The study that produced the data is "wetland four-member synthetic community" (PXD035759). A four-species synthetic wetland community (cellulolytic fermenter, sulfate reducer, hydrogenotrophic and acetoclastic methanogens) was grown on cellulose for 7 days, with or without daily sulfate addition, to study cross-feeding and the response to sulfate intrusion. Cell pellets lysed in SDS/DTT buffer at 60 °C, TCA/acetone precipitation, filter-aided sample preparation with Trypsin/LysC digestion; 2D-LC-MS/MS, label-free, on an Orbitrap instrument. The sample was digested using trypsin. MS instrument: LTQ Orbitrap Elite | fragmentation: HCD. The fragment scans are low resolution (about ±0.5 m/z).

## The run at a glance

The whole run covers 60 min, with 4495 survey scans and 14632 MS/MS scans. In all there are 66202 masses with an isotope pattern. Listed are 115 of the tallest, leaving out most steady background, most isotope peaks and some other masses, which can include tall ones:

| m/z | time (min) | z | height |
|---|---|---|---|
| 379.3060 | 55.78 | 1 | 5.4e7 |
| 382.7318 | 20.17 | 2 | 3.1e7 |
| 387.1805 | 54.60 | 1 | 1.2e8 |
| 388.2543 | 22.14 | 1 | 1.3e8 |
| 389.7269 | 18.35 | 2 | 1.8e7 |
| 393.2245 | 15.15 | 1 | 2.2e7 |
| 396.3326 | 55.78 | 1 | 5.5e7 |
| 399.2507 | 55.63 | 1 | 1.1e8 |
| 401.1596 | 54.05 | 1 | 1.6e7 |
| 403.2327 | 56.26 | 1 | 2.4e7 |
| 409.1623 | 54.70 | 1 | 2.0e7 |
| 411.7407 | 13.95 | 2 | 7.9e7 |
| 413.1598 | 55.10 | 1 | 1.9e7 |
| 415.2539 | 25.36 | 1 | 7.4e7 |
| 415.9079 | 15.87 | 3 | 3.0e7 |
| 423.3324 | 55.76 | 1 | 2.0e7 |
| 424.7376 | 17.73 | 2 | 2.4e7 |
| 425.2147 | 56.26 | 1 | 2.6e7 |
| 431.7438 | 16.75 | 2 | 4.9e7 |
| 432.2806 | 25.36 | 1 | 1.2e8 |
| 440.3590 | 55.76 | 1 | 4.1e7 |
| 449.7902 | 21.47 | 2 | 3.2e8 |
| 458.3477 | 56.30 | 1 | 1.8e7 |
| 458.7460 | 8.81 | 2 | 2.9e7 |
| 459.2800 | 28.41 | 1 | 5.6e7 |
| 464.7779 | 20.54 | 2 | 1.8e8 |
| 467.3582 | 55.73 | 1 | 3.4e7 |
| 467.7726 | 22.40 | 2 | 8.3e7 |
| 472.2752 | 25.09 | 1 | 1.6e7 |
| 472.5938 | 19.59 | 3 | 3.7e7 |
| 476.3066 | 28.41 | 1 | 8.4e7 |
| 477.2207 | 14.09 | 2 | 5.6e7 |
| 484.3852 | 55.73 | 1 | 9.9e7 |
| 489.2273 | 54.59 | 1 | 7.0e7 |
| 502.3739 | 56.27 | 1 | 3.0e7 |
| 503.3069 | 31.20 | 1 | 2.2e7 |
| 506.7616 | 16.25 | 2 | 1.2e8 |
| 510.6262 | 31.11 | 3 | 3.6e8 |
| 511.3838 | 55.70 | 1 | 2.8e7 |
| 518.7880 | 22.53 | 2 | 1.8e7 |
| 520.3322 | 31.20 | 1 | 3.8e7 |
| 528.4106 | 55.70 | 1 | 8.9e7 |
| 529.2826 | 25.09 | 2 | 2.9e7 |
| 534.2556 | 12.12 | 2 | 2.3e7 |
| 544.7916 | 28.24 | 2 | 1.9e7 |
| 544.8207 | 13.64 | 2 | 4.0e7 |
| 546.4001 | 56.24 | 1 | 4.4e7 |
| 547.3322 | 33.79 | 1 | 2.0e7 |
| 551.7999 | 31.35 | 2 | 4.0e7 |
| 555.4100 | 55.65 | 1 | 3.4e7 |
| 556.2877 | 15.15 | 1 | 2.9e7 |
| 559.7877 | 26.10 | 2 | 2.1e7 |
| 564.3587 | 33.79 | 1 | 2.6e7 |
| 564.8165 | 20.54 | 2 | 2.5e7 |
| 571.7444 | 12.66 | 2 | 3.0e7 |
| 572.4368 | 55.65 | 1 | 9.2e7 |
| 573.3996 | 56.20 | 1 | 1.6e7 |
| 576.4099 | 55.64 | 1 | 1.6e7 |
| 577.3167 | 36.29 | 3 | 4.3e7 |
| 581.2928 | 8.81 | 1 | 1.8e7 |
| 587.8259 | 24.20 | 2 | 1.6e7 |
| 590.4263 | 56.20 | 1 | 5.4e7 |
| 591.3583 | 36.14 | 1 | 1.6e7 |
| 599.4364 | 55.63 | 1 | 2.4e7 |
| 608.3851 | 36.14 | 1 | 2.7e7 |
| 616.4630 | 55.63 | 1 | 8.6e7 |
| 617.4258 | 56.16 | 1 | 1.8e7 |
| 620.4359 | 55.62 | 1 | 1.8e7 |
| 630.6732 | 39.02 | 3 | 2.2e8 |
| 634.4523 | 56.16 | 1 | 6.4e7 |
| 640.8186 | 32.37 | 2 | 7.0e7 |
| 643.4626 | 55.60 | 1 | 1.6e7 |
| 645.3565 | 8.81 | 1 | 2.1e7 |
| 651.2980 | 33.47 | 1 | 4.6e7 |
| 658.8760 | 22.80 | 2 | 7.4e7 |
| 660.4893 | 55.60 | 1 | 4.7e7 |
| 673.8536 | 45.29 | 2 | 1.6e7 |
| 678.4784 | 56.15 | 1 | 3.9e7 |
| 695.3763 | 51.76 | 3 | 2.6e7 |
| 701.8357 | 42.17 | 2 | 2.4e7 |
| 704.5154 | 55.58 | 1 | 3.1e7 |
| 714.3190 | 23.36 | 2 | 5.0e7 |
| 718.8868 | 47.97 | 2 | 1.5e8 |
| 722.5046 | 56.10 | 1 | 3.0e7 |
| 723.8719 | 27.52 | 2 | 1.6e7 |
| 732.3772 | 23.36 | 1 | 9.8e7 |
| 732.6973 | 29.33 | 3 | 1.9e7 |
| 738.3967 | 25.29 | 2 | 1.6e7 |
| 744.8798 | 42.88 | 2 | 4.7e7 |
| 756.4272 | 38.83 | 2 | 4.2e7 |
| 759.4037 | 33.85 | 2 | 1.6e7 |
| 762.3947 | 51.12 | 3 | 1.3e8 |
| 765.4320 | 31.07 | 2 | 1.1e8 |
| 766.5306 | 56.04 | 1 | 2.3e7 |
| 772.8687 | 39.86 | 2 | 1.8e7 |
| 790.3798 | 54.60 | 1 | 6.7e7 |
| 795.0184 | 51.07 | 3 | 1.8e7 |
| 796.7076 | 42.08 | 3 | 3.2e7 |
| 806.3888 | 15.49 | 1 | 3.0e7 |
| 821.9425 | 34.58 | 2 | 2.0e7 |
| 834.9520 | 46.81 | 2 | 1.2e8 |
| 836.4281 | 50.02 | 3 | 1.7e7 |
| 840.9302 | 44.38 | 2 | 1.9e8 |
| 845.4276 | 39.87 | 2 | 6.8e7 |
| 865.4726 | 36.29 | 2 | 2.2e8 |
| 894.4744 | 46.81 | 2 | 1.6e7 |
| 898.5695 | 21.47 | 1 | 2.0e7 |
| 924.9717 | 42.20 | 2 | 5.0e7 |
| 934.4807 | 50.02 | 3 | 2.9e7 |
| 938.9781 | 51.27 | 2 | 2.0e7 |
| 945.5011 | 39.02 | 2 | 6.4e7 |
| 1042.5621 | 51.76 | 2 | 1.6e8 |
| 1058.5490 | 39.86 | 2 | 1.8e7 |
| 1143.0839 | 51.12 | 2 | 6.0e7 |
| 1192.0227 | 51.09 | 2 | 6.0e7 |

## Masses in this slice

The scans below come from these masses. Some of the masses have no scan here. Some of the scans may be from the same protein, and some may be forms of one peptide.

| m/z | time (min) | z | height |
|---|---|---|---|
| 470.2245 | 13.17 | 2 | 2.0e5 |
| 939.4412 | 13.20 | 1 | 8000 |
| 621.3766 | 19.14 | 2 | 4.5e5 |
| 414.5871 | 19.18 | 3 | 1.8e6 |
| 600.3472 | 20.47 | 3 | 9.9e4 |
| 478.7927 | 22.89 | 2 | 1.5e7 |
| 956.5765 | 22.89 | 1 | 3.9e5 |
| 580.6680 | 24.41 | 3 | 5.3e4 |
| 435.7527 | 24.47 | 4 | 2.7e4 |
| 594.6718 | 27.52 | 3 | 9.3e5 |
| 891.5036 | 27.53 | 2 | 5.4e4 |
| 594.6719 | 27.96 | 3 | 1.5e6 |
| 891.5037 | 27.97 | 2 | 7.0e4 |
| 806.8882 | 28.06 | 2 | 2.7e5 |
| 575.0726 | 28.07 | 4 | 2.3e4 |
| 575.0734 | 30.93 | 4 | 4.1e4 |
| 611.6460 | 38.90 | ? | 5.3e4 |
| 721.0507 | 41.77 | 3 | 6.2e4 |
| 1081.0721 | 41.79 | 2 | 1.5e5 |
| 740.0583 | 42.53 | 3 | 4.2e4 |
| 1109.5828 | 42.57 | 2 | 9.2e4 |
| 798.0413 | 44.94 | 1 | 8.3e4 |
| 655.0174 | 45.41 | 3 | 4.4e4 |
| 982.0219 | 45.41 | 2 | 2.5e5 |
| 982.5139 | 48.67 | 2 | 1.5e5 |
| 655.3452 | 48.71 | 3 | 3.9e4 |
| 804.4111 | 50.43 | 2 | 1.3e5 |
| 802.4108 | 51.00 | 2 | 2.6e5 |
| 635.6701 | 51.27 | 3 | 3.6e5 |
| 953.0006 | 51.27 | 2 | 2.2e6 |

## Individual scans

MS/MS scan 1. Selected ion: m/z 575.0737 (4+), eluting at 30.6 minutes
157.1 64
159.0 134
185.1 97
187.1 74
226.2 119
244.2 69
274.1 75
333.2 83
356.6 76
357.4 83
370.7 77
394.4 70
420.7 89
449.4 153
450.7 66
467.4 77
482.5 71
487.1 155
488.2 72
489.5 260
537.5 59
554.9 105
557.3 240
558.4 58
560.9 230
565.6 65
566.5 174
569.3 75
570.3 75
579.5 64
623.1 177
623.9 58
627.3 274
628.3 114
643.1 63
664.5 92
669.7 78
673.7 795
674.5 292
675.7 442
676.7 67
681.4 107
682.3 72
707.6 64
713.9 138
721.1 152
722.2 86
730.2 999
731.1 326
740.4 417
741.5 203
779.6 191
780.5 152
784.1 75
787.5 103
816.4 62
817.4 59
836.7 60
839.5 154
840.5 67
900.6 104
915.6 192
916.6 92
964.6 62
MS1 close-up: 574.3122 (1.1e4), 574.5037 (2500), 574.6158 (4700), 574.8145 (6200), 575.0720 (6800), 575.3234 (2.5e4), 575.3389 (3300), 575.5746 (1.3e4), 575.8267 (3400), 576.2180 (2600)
Peak assignments: 159.0 b2; 274.1 b3; 333.2 y3; 370.7 b7++; 420.7 b8++; 449.4 y12+++ or y8-H2O++; 487.1 y13+++; 579.5 y10++; 623.1 y11++; 627.3 b6; 628.3 b6 iso1; 664.5 y12-H2O++; 673.7 y12++; 675.7 y18+++; 713.9 y19+++; 721.1 y13-H2O++; 730.2 y13++; 740.4 b7 or b14++; 779.6 y14++; 839.5 b8; 840.5 b8 iso1; 915.6 y8; 916.6 y8 iso1
Candidate: SADPKQIVLTSNKPLKEDSVK
Reliability: confident, 99%
Other candidates: none in contention
Source protein: SLH domain-containing protein (Ccel_3398, B8I1Q1)

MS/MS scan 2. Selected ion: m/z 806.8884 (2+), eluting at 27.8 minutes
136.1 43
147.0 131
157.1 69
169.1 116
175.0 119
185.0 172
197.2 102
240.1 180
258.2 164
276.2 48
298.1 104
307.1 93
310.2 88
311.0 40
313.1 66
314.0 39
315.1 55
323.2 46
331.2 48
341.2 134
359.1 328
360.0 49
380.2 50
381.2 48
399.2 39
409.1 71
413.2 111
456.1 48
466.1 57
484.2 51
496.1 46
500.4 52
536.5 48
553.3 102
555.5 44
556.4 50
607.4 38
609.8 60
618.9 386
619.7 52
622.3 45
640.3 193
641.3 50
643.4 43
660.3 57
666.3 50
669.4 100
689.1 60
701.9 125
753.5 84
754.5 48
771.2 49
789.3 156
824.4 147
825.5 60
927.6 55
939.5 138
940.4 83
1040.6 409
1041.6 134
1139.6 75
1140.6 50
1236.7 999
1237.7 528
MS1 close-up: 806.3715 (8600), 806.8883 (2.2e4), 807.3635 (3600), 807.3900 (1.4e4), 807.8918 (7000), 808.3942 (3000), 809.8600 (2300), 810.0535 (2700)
Peak assignments: 136.1 Y immonium; 147.0 y1 or a2; 157.1 b2-H2O; 175.0 b2; 258.2 b3-H2O; 276.2 b3; 310.2 y2; 359.1 b4-H2O; 360.0 b4-H2O iso1; 413.2 y8++; 456.1 b5-H2O; 553.3 y5; 618.9 y12++; 622.3 y6-H2O; 640.3 y6; 641.3 y6 iso1; 669.4 y13++; 753.5 y7; 754.5 y7 iso1; 789.3 b8; 824.4 y8; 825.5 y8 iso1; 939.5 y9; 940.4 y9 iso1; 1040.6 y10; 1041.6 y10 iso1; 1139.6 y11; 1140.6 y11 iso1; 1236.7 y12; 1237.7 y12 iso1
Candidate: SSTTPVTDAISGGEYK
Reliability: confident, 99%
Other candidates: none in contention
Source protein: SLH domain-containing protein (Ccel_3398, B8I1Q1)

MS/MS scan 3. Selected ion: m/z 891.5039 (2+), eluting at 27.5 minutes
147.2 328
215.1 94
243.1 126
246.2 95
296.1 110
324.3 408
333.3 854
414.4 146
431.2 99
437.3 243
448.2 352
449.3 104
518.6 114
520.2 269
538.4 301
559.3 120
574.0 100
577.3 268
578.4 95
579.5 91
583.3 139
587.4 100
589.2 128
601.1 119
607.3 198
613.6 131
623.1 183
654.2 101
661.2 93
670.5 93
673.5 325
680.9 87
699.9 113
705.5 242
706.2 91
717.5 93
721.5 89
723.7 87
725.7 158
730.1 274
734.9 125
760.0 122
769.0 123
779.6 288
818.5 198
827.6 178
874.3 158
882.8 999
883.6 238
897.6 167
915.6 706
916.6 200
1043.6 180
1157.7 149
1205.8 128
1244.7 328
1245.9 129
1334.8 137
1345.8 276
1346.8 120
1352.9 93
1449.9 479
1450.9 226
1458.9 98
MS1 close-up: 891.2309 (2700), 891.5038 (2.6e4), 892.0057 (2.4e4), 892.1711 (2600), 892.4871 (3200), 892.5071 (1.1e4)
Relative to scan 1, this peptide measures about 515.27 Da lighter. The peaks in common include that scan's y3, y8, y11++, y12++, y13++ and y14++. Shifted by that mass: that scan's b8 to 324.3 (b3 here).
Peak assignments: 147.2 y1; 246.2 y2; 324.3 b3; 333.3 y3; 437.3 b4; 448.2 y4; 449.3 y4 iso1; 538.4 b5; 559.3 y5-H2O; 577.3 y5; 578.4 y5 iso1; 607.3 b6-H2O; 623.1 y11++; 673.5 y12++; 705.5 y6; 721.5 b7-H2O; 730.1 y13++; 769.0 b14++; 779.6 y14++; 818.5 y7; 882.8 p-H2O++; 915.6 y8; 916.6 y8 iso1; 1043.6 y9; 1157.7 y10; 1205.8 b11; 1244.7 y11; 1245.9 y11 iso1; 1334.8 b12; 1345.8 y12; 1346.8 y12 iso1; 1449.9 b13; 1450.9 b13 iso1; 1458.9 y13
Candidate: (pyro)-QIVLTSNKPLKEDSVK
Reliability: confident, 99%
Other candidates: none in contention
Source protein: SLH domain-containing protein (Ccel_3398, B8I1Q1)

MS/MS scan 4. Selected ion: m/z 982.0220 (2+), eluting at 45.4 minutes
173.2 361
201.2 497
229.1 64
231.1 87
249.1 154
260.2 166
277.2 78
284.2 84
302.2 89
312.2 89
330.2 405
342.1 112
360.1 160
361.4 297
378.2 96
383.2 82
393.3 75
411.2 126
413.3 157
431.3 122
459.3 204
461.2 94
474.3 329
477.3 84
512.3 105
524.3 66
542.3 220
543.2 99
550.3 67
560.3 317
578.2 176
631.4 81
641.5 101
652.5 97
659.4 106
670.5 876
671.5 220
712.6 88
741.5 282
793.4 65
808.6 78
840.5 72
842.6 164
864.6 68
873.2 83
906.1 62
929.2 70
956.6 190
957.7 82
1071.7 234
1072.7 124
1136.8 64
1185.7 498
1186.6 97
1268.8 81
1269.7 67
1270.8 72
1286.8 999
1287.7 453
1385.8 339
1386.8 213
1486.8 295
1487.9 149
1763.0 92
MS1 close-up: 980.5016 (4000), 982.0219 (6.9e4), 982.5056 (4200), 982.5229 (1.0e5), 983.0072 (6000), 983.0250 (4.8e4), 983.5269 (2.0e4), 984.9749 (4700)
Peak assignments: 173.2 a2; 201.2 b2; 260.2 y2; 302.2 a3; 312.2 b3-H2O; 330.2 b3; 361.4 y3; 459.3 b4-H2O; 474.3 y4; 477.3 b4; 550.3 a5; 560.3 b5-H2O; 578.2 b5; 652.5 y6-H2O; 659.4 b6-H2O; 670.5 y6; 671.5 y6 iso1; 741.5 y7; 808.6 y15-H2O++; 842.6 y8; 864.6 a8; 873.2 y16-H2O++; 956.6 y9; 957.7 y9 iso1; 1071.7 y10; 1072.7 y10 iso1; 1185.7 y11; 1186.6 y11 iso1; 1268.8 y12-H2O; 1286.8 y12; 1287.7 y12 iso1; 1385.8 y13; 1386.8 y13 iso1; 1486.8 y14; 1487.9 y14 iso1; 1763.0 y16
Candidate: TVEFTVTNDNTAPVLTLK
Reliability: confident, 99%
Other candidates: none in contention
Source protein: SLH domain-containing protein (Ccel_3398, B8I1Q1)

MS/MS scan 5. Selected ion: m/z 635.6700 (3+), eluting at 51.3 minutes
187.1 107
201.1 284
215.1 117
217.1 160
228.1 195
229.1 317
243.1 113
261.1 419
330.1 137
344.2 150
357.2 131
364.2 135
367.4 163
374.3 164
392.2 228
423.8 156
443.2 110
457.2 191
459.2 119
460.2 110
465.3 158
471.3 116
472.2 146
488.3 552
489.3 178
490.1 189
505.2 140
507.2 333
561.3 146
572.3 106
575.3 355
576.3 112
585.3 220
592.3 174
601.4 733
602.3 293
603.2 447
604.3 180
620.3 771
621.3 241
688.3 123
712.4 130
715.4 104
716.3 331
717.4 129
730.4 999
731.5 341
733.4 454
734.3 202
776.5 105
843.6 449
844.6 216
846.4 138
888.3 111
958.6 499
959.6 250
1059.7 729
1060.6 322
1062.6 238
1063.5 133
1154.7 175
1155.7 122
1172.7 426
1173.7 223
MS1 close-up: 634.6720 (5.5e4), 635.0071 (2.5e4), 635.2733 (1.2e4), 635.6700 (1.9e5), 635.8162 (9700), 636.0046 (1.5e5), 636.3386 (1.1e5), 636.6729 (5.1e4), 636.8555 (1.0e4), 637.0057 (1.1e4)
Peak assignments: 201.1 a2; 229.1 b2; 261.1 y2; 357.2 y3-NH3; 374.3 y3; 423.8 b8++; 457.2 b5; 465.3 b9-H2O++; 488.3 y4; 489.3 y4 iso1; 592.3 a6; 601.4 y5; 603.2 b6-NH3; 604.3 b6-NH3 iso1; 620.3 b6; 621.3 b6 iso1; 712.4 y6-H2O; 715.4 b7-H2O; 730.4 y6; 731.5 y6 iso1; 733.4 b7; 734.3 b7 iso1; 843.6 y7; 844.6 y7 iso1; 846.4 b8; 958.6 y8; 959.6 y8 iso1; 1059.7 y9; 1060.6 y9 iso1; 1062.6 b10; 1063.5 b10 iso1; 1154.7 y10-H2O; 1155.7 y10-H2O iso1; 1172.7 y10; 1173.7 y10 iso1
Candidate: IDGGNYILTDIEININK
Reliability: confident, 99%
Other candidates: none in contention
Source protein: SLH domain-containing protein (Ccel_3398, B8I1Q1)

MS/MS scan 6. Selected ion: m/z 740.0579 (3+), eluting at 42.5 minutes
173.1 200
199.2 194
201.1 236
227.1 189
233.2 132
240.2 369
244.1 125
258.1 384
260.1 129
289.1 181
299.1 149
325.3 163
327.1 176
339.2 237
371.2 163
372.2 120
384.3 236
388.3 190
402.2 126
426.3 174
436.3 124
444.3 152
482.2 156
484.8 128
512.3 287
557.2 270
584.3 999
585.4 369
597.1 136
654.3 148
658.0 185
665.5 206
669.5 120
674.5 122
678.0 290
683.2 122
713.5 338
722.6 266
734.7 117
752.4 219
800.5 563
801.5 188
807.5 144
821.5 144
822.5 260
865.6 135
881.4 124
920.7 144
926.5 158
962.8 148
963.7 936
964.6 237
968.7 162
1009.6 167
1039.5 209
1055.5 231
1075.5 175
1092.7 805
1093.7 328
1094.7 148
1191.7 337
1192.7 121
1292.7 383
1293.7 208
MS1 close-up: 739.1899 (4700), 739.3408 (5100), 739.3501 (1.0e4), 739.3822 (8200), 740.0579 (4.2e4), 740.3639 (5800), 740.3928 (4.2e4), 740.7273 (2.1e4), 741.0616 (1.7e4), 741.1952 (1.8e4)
Peak assignments: 240.2 b3-H2O; 258.1 b3; 260.1 y2; 339.2 b4-H2O; 388.3 y3; 426.3 b5-H2O; 444.3 b5; 584.3 y5; 585.4 y5 iso1; 713.5 y6; 800.5 y7; 801.5 y7 iso1; 926.5 b10; 963.7 y8; 964.6 y8 iso1; 1009.6 b11-H2O; 1075.5 y9-NH3; 1092.7 y9; 1093.7 y9 iso1; 1191.7 y10; 1192.7 y10 iso1; 1292.7 y11; 1293.7 y11 iso1
Candidate: GVTVSGPNTLTVEYSEPVQLK
Reliability: confident, 99%
Other candidates: none in contention
Source protein: SLH domain-containing protein (Ccel_3398, B8I1Q1)

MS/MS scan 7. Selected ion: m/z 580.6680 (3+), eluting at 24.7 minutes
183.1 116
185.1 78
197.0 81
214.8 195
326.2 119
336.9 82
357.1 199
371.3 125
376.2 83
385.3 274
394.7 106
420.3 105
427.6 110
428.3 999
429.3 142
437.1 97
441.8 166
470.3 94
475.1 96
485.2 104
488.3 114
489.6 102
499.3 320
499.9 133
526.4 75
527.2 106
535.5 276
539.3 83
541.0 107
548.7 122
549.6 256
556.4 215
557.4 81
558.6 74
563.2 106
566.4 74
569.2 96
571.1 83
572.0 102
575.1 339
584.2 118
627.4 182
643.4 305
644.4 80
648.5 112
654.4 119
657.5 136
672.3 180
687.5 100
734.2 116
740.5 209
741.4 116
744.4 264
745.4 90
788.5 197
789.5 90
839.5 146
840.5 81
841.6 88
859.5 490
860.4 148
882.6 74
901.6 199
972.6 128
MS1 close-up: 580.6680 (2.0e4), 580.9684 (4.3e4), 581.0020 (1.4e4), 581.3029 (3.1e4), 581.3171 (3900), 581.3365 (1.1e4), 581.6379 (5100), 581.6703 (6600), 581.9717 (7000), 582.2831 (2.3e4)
Against scan 1, the neutral mass is about 557.28 Da lighter. Shared peaks include scan 1's b6, b8 and b8++.
Peak assignments: 420.3 b8++; 499.3 b5; 571.1 b11++; 627.4 b6; 687.5 y6; 734.2 y13++; 740.5 b7; 741.4 b7 iso1; 788.5 y7; 789.5 y7 iso1; 839.5 b8; 840.5 b8 iso1; 901.6 y8
Candidate: SADPKQIVLTSN(deam)KPLK
Reliability: fairly confident, 95%
Other candidates: none in contention
Source protein: SLH domain-containing protein (Ccel_3398, B8I1Q1)

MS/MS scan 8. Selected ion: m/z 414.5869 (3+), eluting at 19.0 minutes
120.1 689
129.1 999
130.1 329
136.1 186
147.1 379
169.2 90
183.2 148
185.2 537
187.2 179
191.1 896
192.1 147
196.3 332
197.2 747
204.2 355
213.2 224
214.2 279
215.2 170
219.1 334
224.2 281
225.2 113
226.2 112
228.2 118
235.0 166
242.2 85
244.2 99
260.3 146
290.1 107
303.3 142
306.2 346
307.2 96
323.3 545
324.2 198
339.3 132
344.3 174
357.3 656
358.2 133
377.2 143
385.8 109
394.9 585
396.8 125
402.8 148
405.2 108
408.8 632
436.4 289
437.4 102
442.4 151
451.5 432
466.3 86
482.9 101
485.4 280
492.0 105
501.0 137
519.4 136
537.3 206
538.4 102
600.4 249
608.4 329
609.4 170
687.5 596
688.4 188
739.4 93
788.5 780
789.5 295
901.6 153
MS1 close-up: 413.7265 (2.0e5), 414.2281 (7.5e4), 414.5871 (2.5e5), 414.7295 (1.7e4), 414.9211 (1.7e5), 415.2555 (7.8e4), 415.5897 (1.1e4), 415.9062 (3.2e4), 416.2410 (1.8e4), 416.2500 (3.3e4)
Relative to scan 7, the neutral mass is about 498.24 Da lighter. The peaks in common include that scan's y6, y7 and y8. Shifted by that mass: that scan's b7 to 242.2 (b2 here).
Peak assignments: 129.1 y1-H2O; 147.1 y1; 214.2 a2; 224.2 b2-H2O; 242.2 b2; 260.3 y2; 323.3 b3-H2O; 339.3 y3-H2O; 344.3 y6++; 357.3 y3; 358.2 y3 iso1; 394.9 y7++; 408.8 p-H2O+++; 436.4 b4-H2O; 451.5 y8++; 482.9 b9-H2O++; 485.4 y4; 492.0 b9++ or y9-H2O++; 501.0 y9++; 537.3 b5-H2O; 600.4 y5; 687.5 y6; 688.4 y6 iso1; 739.4 b7-H2O; 788.5 y7; 789.5 y7 iso1; 901.6 y8
Candidate: QIVLTSN(deam)KPLK
Reliability: confident, 99%
Other candidates: none in contention
Source protein: SLH domain-containing protein (Ccel_3398, B8I1Q1)

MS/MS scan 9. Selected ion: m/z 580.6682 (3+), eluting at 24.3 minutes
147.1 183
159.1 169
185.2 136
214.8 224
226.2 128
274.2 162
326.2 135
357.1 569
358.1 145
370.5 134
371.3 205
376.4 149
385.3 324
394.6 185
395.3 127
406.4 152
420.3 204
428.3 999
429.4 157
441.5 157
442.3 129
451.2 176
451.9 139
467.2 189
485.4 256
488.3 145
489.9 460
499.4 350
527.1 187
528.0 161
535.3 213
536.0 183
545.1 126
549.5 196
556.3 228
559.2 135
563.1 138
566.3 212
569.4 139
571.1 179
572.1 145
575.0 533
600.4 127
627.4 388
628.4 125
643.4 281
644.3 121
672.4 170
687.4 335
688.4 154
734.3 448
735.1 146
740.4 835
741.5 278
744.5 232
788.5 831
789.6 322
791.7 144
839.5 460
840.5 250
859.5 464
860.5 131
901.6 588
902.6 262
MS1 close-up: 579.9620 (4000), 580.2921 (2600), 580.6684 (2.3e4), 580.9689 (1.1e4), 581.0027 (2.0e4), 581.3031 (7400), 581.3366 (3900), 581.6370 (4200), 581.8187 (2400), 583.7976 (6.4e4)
The same precursor as scan 7 and at about the same time. The peaks in common include scan 7's b7, b8, b8++, b11++, y6, y7, y8 and y13++.
Peak assignments: 147.1 y1; 159.1 b2; 274.2 b3; 357.1 y3; 358.1 y3 iso1; 371.3 b4; 420.3 b8++; 485.4 y4; 489.9 y13+++; 499.4 b5; 571.1 b11++; 575.0 p-H2O+++; 600.4 y5; 627.4 b6; 687.4 y6; 688.4 y6 iso1; 734.3 y13++; 740.4 b7; 741.5 b7 iso1; 788.5 y7; 789.6 y7 iso1; 791.7 y14++; 839.5 b8; 840.5 b8 iso1; 901.6 y8; 902.6 y8 iso1
Candidate: SADPKQIVLTSN(deam)KPLK
Reliability: confident, 98%
Other candidates: none in contention
Source protein: SLH domain-containing protein (Ccel_3398, B8I1Q1)

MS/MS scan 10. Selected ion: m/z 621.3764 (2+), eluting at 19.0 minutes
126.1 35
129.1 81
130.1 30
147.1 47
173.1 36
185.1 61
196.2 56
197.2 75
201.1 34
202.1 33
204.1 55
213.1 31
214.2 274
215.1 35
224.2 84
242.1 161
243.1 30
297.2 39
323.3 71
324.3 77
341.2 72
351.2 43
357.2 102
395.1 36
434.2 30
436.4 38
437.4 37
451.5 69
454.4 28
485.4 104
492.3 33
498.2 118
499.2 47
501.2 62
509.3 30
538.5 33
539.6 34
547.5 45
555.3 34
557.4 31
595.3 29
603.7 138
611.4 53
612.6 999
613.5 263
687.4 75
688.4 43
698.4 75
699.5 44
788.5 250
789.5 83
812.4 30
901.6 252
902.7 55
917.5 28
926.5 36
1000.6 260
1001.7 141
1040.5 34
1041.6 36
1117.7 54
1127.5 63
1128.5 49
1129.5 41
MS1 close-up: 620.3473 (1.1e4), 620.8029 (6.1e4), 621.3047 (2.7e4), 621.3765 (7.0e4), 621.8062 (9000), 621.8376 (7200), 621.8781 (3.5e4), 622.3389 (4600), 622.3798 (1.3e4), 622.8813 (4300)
The same neutral mass as scan 8, at another charge and at about the same time. The peaks in common include that scan's b2, y1, y3, y4, y6, y7 and y8.
Peak assignments: 129.1 y1-H2O; 147.1 y1; 214.2 a2; 224.2 b2-H2O; 242.1 b2; 323.3 b3-H2O; 324.3 b3-NH3; 341.2 b3; 357.2 y3; 436.4 b4-H2O; 454.4 b4; 485.4 y4; 555.3 b5; 557.4 y10++; 612.6 p-H2O++; 687.4 y6; 688.4 y6 iso1; 788.5 y7; 789.5 y7 iso1; 901.6 y8; 902.7 y8 iso1; 1000.6 y9; 1001.7 y9 iso1
Candidate: QIVLTSN(deam)KPLK
Reliability: fairly confident, 95%
Other candidates: none in contention
Source protein: SLH domain-containing protein (Ccel_3398, B8I1Q1)

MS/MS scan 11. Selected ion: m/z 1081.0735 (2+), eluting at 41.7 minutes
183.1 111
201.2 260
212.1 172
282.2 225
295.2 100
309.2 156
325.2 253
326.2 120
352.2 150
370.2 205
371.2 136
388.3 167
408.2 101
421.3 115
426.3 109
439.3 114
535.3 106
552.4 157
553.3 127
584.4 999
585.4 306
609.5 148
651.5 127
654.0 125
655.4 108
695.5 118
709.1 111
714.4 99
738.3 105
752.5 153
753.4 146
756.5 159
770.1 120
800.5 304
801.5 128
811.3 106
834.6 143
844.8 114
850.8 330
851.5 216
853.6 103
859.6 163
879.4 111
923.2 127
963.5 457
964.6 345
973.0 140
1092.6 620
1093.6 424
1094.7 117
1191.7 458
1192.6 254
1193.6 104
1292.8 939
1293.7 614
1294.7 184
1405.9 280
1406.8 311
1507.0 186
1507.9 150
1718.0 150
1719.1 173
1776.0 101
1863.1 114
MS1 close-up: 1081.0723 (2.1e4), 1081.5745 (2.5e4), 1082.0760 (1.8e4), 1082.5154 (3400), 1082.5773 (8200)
Against scan 6, the neutral mass is about 57.02 Da lighter. The peaks in common include scan 6's y3, y5, y7, y8, y9, y10 and y11. Shifted by that mass: that scan's b3 to 201.2 (b2 here).
Peak assignments: 183.1 b2-H2O; 201.2 b2; 282.2 b3-H2O; 370.2 y3-H2O or b4-NH3; 388.3 y3; 426.3 b5-H2O; 584.4 y5; 585.4 y5 iso1; 655.4 b7; 695.5 y6-H2O; 756.5 b8; 800.5 y7; 801.5 y7 iso1; 811.3 y14++; 851.5 b9-H2O; 859.6 y15++; 963.5 y8; 964.6 y8 iso1; 1092.6 y9; 1093.6 y9 iso1; 1191.7 y10; 1192.6 y10 iso1; 1292.8 y11; 1293.7 y11 iso1; 1405.9 y12; 1507.0 y13; 1507.9 y13 iso1; 1718.0 y15; 1719.1 y15 iso1
Candidate: VTVSGPNTLTVEYSEPVQLK
Reliability: confident, 99%
Other candidates: none in contention
Source protein: SLH domain-containing protein (Ccel_3398, B8I1Q1)

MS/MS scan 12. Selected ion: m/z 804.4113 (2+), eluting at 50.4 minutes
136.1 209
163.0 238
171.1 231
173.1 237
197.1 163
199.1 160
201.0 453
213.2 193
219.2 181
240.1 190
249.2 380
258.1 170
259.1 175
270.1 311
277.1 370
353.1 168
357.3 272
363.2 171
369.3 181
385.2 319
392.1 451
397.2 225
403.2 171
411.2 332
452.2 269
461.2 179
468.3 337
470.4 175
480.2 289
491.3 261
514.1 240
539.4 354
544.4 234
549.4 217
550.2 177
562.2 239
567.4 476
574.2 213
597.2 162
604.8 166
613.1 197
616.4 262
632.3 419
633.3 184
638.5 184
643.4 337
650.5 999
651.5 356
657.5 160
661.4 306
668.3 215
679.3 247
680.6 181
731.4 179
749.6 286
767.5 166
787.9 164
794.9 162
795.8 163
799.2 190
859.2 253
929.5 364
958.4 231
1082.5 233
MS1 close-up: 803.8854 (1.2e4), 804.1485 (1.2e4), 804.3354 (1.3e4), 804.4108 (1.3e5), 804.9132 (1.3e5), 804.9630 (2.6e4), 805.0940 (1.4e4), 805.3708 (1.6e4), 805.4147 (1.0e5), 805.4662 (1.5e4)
Peak assignments: 163.0 y2; 249.2 a2; 259.1 b2-H2O; 277.1 b2; 363.2 y4; 392.1 b3; 461.2 b4-H2O; 562.2 b5-H2O; 632.3 y7; 633.3 y7 iso1; 661.4 b6-H2O; 679.3 b6; 731.4 y8; 929.5 y10; 958.4 b9-H2O
Candidate: FEDSTVPTVLGVTVSG
Reliability: fairly confident, 90%
Other candidates: none in contention
Source protein: SLH domain-containing protein (Ccel_3398, B8I1Q1)

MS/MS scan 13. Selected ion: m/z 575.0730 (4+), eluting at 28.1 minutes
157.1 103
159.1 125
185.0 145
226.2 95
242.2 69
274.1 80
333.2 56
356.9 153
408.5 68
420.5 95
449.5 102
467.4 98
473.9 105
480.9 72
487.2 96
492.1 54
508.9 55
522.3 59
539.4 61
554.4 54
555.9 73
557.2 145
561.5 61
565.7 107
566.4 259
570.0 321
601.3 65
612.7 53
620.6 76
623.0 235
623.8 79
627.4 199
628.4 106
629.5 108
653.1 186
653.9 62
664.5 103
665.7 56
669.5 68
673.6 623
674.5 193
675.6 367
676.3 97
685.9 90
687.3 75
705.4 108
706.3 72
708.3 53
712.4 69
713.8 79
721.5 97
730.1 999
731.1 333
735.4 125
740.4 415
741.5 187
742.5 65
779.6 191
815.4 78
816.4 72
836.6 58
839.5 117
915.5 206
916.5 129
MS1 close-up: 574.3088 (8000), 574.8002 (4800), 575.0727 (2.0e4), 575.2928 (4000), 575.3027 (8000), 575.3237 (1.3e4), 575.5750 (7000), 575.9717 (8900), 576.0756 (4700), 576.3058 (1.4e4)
The same precursor as scan 1, but 3 min earlier. Shared peaks include that scan's y3, y8, y11++, y12++, y13++, y13+++, y14++ and y18+++.
Peak assignments: 159.1 b2; 274.1 b3; 333.2 y3; 420.5 b8++; 487.2 y13+++; 522.3 y9++; 623.0 y11++; 627.4 b6; 628.4 b6 iso1; 664.5 y12-H2O++; 673.6 y12++; 675.6 y18+++; 687.3 y6-H2O; 705.4 y6; 730.1 y13++; 740.4 b7 or b14++; 779.6 y14++; 839.5 b8; 915.5 y8; 916.5 y8 iso1
Candidate: SADPKQIVLTSNKPLKEDSVK
Reliability: confident, 99%
Other candidates: none in contention
Source protein: SLH domain-containing protein (Ccel_3398, B8I1Q1)

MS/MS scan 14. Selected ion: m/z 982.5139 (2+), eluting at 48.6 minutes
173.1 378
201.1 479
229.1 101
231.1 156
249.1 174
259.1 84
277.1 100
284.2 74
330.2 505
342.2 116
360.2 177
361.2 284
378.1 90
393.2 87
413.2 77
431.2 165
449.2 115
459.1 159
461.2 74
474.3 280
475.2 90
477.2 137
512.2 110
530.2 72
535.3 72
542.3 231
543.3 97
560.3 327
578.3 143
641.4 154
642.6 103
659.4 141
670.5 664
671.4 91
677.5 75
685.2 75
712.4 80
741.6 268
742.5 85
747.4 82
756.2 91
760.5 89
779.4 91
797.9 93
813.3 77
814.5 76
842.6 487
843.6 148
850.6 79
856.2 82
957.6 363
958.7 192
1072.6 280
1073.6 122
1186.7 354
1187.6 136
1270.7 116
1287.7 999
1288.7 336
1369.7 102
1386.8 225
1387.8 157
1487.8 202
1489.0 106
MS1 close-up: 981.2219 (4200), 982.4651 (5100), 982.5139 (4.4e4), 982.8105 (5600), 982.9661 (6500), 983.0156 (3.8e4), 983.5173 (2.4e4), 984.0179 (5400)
Against scan 4, the neutral mass is about 0.98 Da heavier. The peaks in common include that scan's b3, b4, b5, y3, y4, y6, y7 and y8.
Peak assignments: 173.1 a2; 201.1 b2; 330.2 b3; 361.2 y3; 449.2 a4; 474.3 y4; 475.2 y4 iso1; 477.2 b4; 560.3 b5-H2O; 578.3 b5; 659.4 b6-H2O; 670.5 y6; 671.4 y6 iso1; 677.5 b6; 685.2 y13-H2O++; 741.6 y7; 742.5 y7 iso1; 760.5 b7-H2O; 842.6 y8; 843.6 y8 iso1; 957.6 y9; 958.7 y9 iso1; 1072.6 y10; 1073.6 y10 iso1; 1186.7 y11; 1187.6 y11 iso1; 1270.7 y12-NH3; 1287.7 y12; 1288.7 y12 iso1; 1369.7 y13-NH3; 1386.8 y13; 1387.8 y13 iso1; 1487.8 y14; 1489.0 y14 iso1
Candidate: TVEFTVTNDN(deam)TAPVLTLK
Reliability: fairly confident, 95%
Other candidates: none in contention
Source protein: SLH domain-containing protein (Ccel_3398, B8I1Q1)

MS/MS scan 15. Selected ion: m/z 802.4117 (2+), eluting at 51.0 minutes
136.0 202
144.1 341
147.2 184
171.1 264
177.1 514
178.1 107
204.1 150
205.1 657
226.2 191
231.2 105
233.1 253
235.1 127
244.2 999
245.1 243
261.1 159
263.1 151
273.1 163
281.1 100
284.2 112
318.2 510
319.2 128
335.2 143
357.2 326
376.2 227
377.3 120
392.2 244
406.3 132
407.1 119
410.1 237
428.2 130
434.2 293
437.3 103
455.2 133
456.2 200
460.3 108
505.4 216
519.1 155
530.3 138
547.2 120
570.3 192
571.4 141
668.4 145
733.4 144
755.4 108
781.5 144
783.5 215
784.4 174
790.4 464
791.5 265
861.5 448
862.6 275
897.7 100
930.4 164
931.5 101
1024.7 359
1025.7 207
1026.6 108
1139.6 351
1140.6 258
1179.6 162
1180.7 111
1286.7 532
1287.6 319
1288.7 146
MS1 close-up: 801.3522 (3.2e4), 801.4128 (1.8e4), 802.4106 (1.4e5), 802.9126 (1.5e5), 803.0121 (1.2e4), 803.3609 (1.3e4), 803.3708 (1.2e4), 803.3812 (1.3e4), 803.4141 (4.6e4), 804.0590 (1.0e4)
Peak assignments: 136.0 Y immonium; 147.2 y1; 177.1 a2; 205.1 b2; 226.2 y2-H2O; 244.2 y2; 318.2 b3; 357.2 y3; 437.3 a4; 456.2 y4; 570.3 y5 or y10++; 733.4 y6; 790.4 y7; 791.5 y7 iso1; 861.5 y8; 862.6 y8 iso1; 1024.7 y9; 1025.7 y9 iso1; 1139.6 y10; 1140.6 y10 iso1; 1286.7 y11; 1287.6 y11 iso1
Candidate: GFIFDYAGYNVLPK
Reliability: confident, 99%
Other candidates: none in contention
Source protein: SLH domain-containing protein (Ccel_3398, B8I1Q1)

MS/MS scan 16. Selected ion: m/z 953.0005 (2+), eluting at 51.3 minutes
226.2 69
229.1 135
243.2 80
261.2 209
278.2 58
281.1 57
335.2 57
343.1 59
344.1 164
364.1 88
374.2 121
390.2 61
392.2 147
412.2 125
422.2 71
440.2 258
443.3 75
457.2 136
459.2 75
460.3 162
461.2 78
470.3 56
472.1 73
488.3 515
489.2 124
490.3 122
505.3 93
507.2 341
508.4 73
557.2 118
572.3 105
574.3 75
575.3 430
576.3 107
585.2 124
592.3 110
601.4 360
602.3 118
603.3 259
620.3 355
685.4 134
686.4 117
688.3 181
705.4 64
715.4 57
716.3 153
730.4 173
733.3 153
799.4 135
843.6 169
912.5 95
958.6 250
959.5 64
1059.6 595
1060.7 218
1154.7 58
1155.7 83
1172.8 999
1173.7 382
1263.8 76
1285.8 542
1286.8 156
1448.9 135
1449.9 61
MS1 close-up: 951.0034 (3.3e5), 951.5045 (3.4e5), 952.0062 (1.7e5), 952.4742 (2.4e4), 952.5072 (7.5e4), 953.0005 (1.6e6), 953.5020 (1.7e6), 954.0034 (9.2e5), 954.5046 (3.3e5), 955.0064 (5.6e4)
Same neutral mass as scan 5, at another charge and at about the same time. Shared peaks include that scan's y3, y4, y5, y6, y7, y8, y9 and y10.
Peak assignments: 229.1 b2; 243.2 y2-H2O; 261.2 y2; 343.1 b4; 374.2 y3; 440.2 b5-NH3; 457.2 b5; 470.3 y4-H2O; 488.3 y4; 489.2 y4 iso1; 592.3 a6; 601.4 y5; 603.3 b6-NH3; 620.3 b6; 705.4 a7; 715.4 b7-H2O; 716.3 b7-NH3; 730.4 y6; 733.3 b7; 843.6 y7; 958.6 y8; 959.5 y8 iso1; 1059.6 y9; 1060.7 y9 iso1; 1154.7 y10-H2O; 1155.7 y10-NH3; 1172.8 y10; 1173.7 y10 iso1; 1285.8 y11; 1286.8 y11 iso1; 1448.9 y12; 1449.9 y12 iso1
Candidate: IDGGNYILTDIEININK
Reliability: confident, 99%
Other candidates: none in contention
Source protein: SLH domain-containing protein (Ccel_3398, B8I1Q1)

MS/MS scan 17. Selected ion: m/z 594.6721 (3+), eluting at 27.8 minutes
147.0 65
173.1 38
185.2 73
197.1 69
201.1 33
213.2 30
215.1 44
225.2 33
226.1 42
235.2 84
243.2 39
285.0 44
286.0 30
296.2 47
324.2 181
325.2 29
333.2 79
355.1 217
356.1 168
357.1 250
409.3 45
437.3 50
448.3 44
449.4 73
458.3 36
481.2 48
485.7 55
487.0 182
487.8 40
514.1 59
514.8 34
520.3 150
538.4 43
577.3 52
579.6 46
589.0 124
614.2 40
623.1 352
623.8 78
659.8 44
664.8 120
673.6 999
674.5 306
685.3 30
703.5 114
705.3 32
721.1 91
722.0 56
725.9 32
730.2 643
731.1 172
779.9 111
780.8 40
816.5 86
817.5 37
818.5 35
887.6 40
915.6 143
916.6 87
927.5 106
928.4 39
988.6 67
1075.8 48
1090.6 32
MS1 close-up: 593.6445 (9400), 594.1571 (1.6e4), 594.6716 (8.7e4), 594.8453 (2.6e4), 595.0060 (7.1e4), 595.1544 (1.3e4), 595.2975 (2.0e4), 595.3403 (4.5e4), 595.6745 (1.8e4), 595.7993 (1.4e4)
Same neutral mass as scan 3, in a different charge state and at about the same time. The peaks in common include that scan's y4, y5, y6, y8, y11++, y12++, y13++ and y14++.
Peak assignments: 147.0 y1; 197.1 a2; 225.2 b2; 296.2 a3; 324.2 b3; 333.2 y3; 437.3 b4; 448.3 y4; 458.3 y8++; 487.0 y13+++; 520.3 b5-H2O or y14+++; 538.4 b5; 577.3 y5; 579.6 y10++; 589.0 p-H2O+++; 623.1 y11++; 664.8 y12-H2O++ or y12-NH3++; 673.6 y12++; 705.3 y6; 721.1 y13-H2O++; 730.2 y13++; 779.9 y14++; 915.6 y8; 916.6 y8 iso1
Candidate: (pyro)-QIVLTSNKPLKEDSVK
Reliability: confident, 99%
Other candidates: none in contention
Source protein: SLH domain-containing protein (Ccel_3398, B8I1Q1)

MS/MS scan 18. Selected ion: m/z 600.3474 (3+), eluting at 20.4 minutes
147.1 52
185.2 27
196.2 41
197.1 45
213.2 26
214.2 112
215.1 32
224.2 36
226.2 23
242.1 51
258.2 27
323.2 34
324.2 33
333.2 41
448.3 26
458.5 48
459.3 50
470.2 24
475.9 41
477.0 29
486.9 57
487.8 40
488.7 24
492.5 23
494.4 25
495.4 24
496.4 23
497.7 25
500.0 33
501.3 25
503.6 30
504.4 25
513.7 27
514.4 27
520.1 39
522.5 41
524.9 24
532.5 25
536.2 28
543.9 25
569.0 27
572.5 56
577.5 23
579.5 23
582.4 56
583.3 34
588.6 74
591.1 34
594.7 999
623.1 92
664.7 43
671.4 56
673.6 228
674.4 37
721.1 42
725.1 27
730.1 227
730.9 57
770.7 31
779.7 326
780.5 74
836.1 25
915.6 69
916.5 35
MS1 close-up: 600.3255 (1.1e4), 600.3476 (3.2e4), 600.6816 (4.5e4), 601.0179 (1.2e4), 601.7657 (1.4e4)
Against scan 17, this peptide measures about 17.03 Da heavier. The peaks in common include scan 17's y1, y3, y4, y8, y11++, y12++, y13++ and y14++. Moved by the same mass: that scan's b2 to 242.1.
Peak assignments: 147.1 y1; 214.2 a2; 242.1 b2; 333.2 y3; 448.3 y4; 594.7 p-H2O+++; 623.1 y11++; 673.6 y12++; 730.1 y13++; 779.7 y14++; 915.6 y8; 916.5 y8 iso1
Candidate: QIVLTSNKPLKEDSVK
Reliability: confident, 99%
Other candidates: none in contention
Source protein: SLH domain-containing protein (Ccel_3398, B8I1Q1)

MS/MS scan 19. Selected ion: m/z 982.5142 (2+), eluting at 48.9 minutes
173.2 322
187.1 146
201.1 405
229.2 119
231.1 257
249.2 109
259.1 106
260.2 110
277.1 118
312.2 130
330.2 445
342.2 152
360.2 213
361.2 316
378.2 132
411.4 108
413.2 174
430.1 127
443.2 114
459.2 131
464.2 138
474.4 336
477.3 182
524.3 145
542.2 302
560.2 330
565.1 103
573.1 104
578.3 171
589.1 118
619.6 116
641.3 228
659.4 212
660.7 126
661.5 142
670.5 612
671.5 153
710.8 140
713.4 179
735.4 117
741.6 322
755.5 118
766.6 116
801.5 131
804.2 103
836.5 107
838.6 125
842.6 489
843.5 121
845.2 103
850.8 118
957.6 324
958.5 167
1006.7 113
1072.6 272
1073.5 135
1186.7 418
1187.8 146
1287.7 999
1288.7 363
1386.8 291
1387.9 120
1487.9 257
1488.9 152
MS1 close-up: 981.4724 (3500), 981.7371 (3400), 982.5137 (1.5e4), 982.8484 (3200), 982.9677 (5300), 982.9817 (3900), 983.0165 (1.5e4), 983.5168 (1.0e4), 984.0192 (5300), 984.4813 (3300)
The same precursor as scan 14 and at about the same time. Recurring here: scan 14's y7, y8, y9, y10, y11, y12, y13 and y14.
Peak assignments: 173.2 a2; 201.1 b2; 260.2 y2; 312.2 b3-H2O; 330.2 b3; 361.2 y3; 459.2 b4-H2O; 474.4 y4; 477.3 b4; 560.2 b5-H2O; 578.3 b5; 659.4 b6-H2O; 670.5 y6; 671.5 y6 iso1; 741.6 y7; 842.6 y8; 843.5 y8 iso1; 957.6 y9; 958.5 y9 iso1; 1072.6 y10; 1073.5 y10 iso1; 1186.7 y11; 1187.8 y11 iso1; 1287.7 y12; 1288.7 y12 iso1; 1386.8 y13; 1387.9 y13 iso1; 1487.9 y14; 1488.9 y14 iso1
Candidate: TVEFTVTNDN(deam)TAPVLTLK
Reliability: fairly confident, 95%
Other candidates: none in contention
Source protein: SLH domain-containing protein (Ccel_3398, B8I1Q1)

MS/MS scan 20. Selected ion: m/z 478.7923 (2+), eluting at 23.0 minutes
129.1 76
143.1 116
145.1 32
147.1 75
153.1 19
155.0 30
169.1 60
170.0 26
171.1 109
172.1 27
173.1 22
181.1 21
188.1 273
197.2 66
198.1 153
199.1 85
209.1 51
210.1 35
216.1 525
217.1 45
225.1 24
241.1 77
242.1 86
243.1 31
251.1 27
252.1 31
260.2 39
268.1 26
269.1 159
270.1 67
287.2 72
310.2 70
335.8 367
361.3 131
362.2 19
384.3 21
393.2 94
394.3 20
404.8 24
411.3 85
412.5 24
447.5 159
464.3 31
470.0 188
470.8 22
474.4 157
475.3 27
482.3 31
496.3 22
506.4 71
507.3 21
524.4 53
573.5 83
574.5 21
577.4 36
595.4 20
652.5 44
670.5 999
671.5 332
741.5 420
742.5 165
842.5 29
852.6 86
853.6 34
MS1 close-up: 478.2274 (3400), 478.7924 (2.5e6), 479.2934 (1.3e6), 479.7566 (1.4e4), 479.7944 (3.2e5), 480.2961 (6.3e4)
Compared with scan 4, this peptide measures about 1006.46 Da lighter. The peaks in common include that scan's y2, y3, y4, y6, y7 and y8.
Peak assignments: 147.1 y1; 188.1 a2; 198.1 b2-H2O; 216.1 b2; 260.2 y2; 269.1 b3-H2O; 287.2 b3; 335.8 y6++; 361.3 y3; 362.2 y3 iso1; 384.3 b4; 470.0 p-H2O++; 474.4 y4; 475.3 y4 iso1; 573.5 y5; 574.5 y5 iso1; 652.5 y6-H2O; 670.5 y6; 671.5 y6 iso1; 741.5 y7; 742.5 y7 iso1; 842.5 y8
Candidate: NTAPVLTLK
Reliability: confident, 99%
Other candidates: none in contention
Source protein: SLH domain-containing protein (Ccel_3398, B8I1Q1)

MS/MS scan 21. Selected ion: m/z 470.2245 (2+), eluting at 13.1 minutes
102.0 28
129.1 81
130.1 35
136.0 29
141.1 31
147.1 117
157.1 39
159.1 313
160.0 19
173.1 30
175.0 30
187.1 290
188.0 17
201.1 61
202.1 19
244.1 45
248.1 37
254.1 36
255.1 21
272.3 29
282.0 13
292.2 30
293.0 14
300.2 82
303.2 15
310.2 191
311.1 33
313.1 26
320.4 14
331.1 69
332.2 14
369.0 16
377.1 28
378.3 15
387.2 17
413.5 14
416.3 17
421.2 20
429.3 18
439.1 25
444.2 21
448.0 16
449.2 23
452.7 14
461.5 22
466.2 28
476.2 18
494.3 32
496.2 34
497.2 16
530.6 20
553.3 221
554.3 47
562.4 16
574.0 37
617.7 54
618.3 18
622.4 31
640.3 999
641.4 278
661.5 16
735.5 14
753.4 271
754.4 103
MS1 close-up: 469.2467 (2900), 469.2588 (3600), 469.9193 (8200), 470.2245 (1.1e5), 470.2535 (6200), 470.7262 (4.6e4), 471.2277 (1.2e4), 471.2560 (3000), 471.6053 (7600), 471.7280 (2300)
Compared with scan 2, this peptide measures about 673.33 Da lighter. Shared peaks include that scan's y2, y5, y6 and y7.
Peak assignments: 129.1 y1-H2O; 136.0 Y immonium; 147.1 y1; 159.1 a2; 187.1 b2; 272.3 a3; 292.2 y2-H2O; 300.2 b3; 310.2 y2; 439.1 y3; 444.2 b5; 496.2 y4; 553.3 y5; 554.3 y5 iso1; 640.3 y6; 641.4 y6 iso1; 753.4 y7; 754.4 y7 iso1
Candidate: DAISGGEYK
Reliability: confident, 99%
Other candidates: none in contention
Source protein: SLH domain-containing protein (Ccel_3398, B8I1Q1)

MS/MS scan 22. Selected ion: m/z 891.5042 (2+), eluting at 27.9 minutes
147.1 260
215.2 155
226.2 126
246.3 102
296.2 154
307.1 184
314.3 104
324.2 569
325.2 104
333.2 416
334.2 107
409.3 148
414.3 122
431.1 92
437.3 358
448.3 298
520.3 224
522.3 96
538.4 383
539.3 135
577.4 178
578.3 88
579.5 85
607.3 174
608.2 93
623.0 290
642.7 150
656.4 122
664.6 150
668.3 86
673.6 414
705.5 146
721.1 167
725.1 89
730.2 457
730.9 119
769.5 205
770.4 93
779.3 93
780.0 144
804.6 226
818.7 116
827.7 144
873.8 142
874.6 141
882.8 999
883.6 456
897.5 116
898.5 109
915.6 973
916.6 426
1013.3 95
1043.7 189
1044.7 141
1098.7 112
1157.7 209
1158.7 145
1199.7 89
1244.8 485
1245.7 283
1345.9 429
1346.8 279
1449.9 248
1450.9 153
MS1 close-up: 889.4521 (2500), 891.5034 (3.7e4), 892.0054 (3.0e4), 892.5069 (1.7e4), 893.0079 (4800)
The same precursor as scan 3 and at about the same time. Recurring here: that scan's y8, y9, y10, y11, y11++, y12, y12++ and y13++.
Peak assignments: 147.1 y1; 246.3 y2; 296.2 a3; 324.2 b3; 333.2 y3; 409.3 a4; 431.1 y4-NH3; 437.3 b4; 448.3 y4; 520.3 b5-H2O; 522.3 y9++; 538.4 b5; 539.3 b5 iso1; 577.4 y5; 578.3 y5 iso1; 607.3 b6-H2O; 608.2 b6-H2O iso1; 623.0 y11++; 673.6 y12++; 705.5 y6; 730.2 y13++; 818.7 b15++ or y7; 882.8 p-H2O++; 897.5 y8-H2O; 915.6 y8; 916.6 y8 iso1; 1043.7 y9; 1044.7 y9 iso1; 1157.7 y10; 1158.7 y10 iso1; 1244.8 y11; 1245.7 y11 iso1; 1345.9 y12; 1346.8 y12 iso1; 1449.9 b13; 1450.9 b13 iso1
Candidate: (pyro)-QIVLTSNKPLKEDSVK
Reliability: confident, 99%
Other candidates: none in contention
Source protein: SLH domain-containing protein (Ccel_3398, B8I1Q1)

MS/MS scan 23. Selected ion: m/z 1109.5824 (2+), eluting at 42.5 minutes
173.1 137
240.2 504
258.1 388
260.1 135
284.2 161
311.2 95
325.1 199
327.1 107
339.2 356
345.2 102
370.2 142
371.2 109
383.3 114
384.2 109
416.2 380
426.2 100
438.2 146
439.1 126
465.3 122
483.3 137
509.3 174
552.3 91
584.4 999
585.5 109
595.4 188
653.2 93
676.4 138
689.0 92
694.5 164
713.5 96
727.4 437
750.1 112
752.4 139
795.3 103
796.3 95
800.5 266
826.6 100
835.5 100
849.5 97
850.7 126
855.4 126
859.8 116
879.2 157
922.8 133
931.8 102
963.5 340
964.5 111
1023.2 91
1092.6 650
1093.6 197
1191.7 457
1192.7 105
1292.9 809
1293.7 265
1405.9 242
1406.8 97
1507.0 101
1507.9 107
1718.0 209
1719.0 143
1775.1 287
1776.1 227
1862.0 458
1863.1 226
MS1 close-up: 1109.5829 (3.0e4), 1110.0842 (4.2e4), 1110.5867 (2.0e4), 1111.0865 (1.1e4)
Same neutral mass as scan 6, in a different charge state and at about the same time. Shared peaks include that scan's y2, y5, y6, y7, y8, y9, y10 and y11.
Peak assignments: 240.2 b3-H2O; 258.1 b3; 260.1 y2; 339.2 b4-H2O; 416.2 a5; 426.2 b5-H2O; 483.3 b6-H2O; 584.4 y5; 585.5 y5 iso1; 694.5 b8-H2O or y12-H2O++; 713.5 y6; 800.5 y7; 850.7 y15-H2O++; 859.8 y15++; 879.2 y16-H2O++; 931.8 y17++; 963.5 y8; 964.5 y8 iso1; 1092.6 y9; 1093.6 y9 iso1; 1191.7 y10; 1192.7 y10 iso1; 1292.9 y11; 1293.7 y11 iso1; 1405.9 y12; 1406.8 y12 iso1; 1507.0 y13; 1507.9 y13 iso1; 1718.0 y15; 1719.0 y15 iso1; 1775.1 y16; 1776.1 y16 iso1; 1862.0 y17; 1863.1 y17 iso1
Candidate: GVTVSGPNTLTVEYSEPVQLK
Reliability: confident, 99%
Other candidates: none in contention
Source protein: SLH domain-containing protein (Ccel_3398, B8I1Q1)

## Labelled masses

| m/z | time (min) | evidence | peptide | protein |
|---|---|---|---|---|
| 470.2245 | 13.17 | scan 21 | DAISGGEYK | SLH domain-containing protein (B8I1Q1) |
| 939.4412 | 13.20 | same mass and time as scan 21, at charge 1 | DAISGGEYK | SLH domain-containing protein (B8I1Q1) |
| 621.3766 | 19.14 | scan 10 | QIVLTSN(deam)KPLK | SLH domain-containing protein (B8I1Q1) |
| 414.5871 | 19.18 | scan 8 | QIVLTSN(deam)KPLK | SLH domain-containing protein (B8I1Q1) |
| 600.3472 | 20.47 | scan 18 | QIVLTSNKPLKEDSVK | SLH domain-containing protein (B8I1Q1) |
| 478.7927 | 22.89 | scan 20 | NTAPVLTLK | SLH domain-containing protein (B8I1Q1) |
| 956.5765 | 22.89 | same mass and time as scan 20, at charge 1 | NTAPVLTLK | SLH domain-containing protein (B8I1Q1) |
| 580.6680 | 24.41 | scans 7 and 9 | SADPKQIVLTSN(deam)KPLK | SLH domain-containing protein (B8I1Q1) |
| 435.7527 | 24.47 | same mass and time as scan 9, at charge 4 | SADPKQIVLTSN(deam)KPLK | SLH domain-containing protein (B8I1Q1) |
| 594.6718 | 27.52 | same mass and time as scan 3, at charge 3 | (pyro)-QIVLTSNKPLKEDSVK | SLH domain-containing protein (B8I1Q1) |
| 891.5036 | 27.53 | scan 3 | (pyro)-QIVLTSNKPLKEDSVK | SLH domain-containing protein (B8I1Q1) |
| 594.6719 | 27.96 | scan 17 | (pyro)-QIVLTSNKPLKEDSVK | SLH domain-containing protein (B8I1Q1) |
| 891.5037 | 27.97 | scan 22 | (pyro)-QIVLTSNKPLKEDSVK | SLH domain-containing protein (B8I1Q1) |
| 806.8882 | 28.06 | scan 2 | SSTTPVTDAISGGEYK | SLH domain-containing protein (B8I1Q1) |
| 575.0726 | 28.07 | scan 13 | SADPKQIVLTSNKPLKEDSVK | SLH domain-containing protein (B8I1Q1) |
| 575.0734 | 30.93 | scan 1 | SADPKQIVLTSNKPLKEDSVK | SLH domain-containing protein (B8I1Q1) |
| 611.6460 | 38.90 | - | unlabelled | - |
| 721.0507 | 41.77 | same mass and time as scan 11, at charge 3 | VTVSGPNTLTVEYSEPVQLK | SLH domain-containing protein (B8I1Q1) |
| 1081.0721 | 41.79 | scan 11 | VTVSGPNTLTVEYSEPVQLK | SLH domain-containing protein (B8I1Q1) |
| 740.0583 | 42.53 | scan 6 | GVTVSGPNTLTVEYSEPVQLK | SLH domain-containing protein (B8I1Q1) |
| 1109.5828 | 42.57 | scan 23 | GVTVSGPNTLTVEYSEPVQLK | SLH domain-containing protein (B8I1Q1) |
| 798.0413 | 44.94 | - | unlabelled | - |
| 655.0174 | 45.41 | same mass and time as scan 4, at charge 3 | TVEFTVTNDNTAPVLTLK | SLH domain-containing protein (B8I1Q1) |
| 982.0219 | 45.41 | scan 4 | TVEFTVTNDNTAPVLTLK | SLH domain-containing protein (B8I1Q1) |
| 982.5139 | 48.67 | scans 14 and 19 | TVEFTVTNDN(deam)TAPVLTLK | SLH domain-containing protein (B8I1Q1) |
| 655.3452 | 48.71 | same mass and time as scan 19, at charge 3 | TVEFTVTNDN(deam)TAPVLTLK | SLH domain-containing protein (B8I1Q1) |
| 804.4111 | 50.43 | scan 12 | FEDSTVPTVLGVTVSG | SLH domain-containing protein (B8I1Q1) |
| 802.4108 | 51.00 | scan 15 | GFIFDYAGYNVLPK | SLH domain-containing protein (B8I1Q1) |
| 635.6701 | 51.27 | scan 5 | IDGGNYILTDIEININK | SLH domain-containing protein (B8I1Q1) |
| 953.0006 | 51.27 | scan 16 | IDGGNYILTDIEININK | SLH domain-containing protein (B8I1Q1) |

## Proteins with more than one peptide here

- Scans 1, 2, 3, 4, 5, 6, 7, 8, 9, 10, 11, 12, 13, 14, 15, 16, 17, 18, 19, 20, 21, 22 and 23: 13 peptides of SLH domain-containing protein (Ccel_3398, B8I1Q1). These scans cover residues 315-378 and 400-452 of its 974 residues.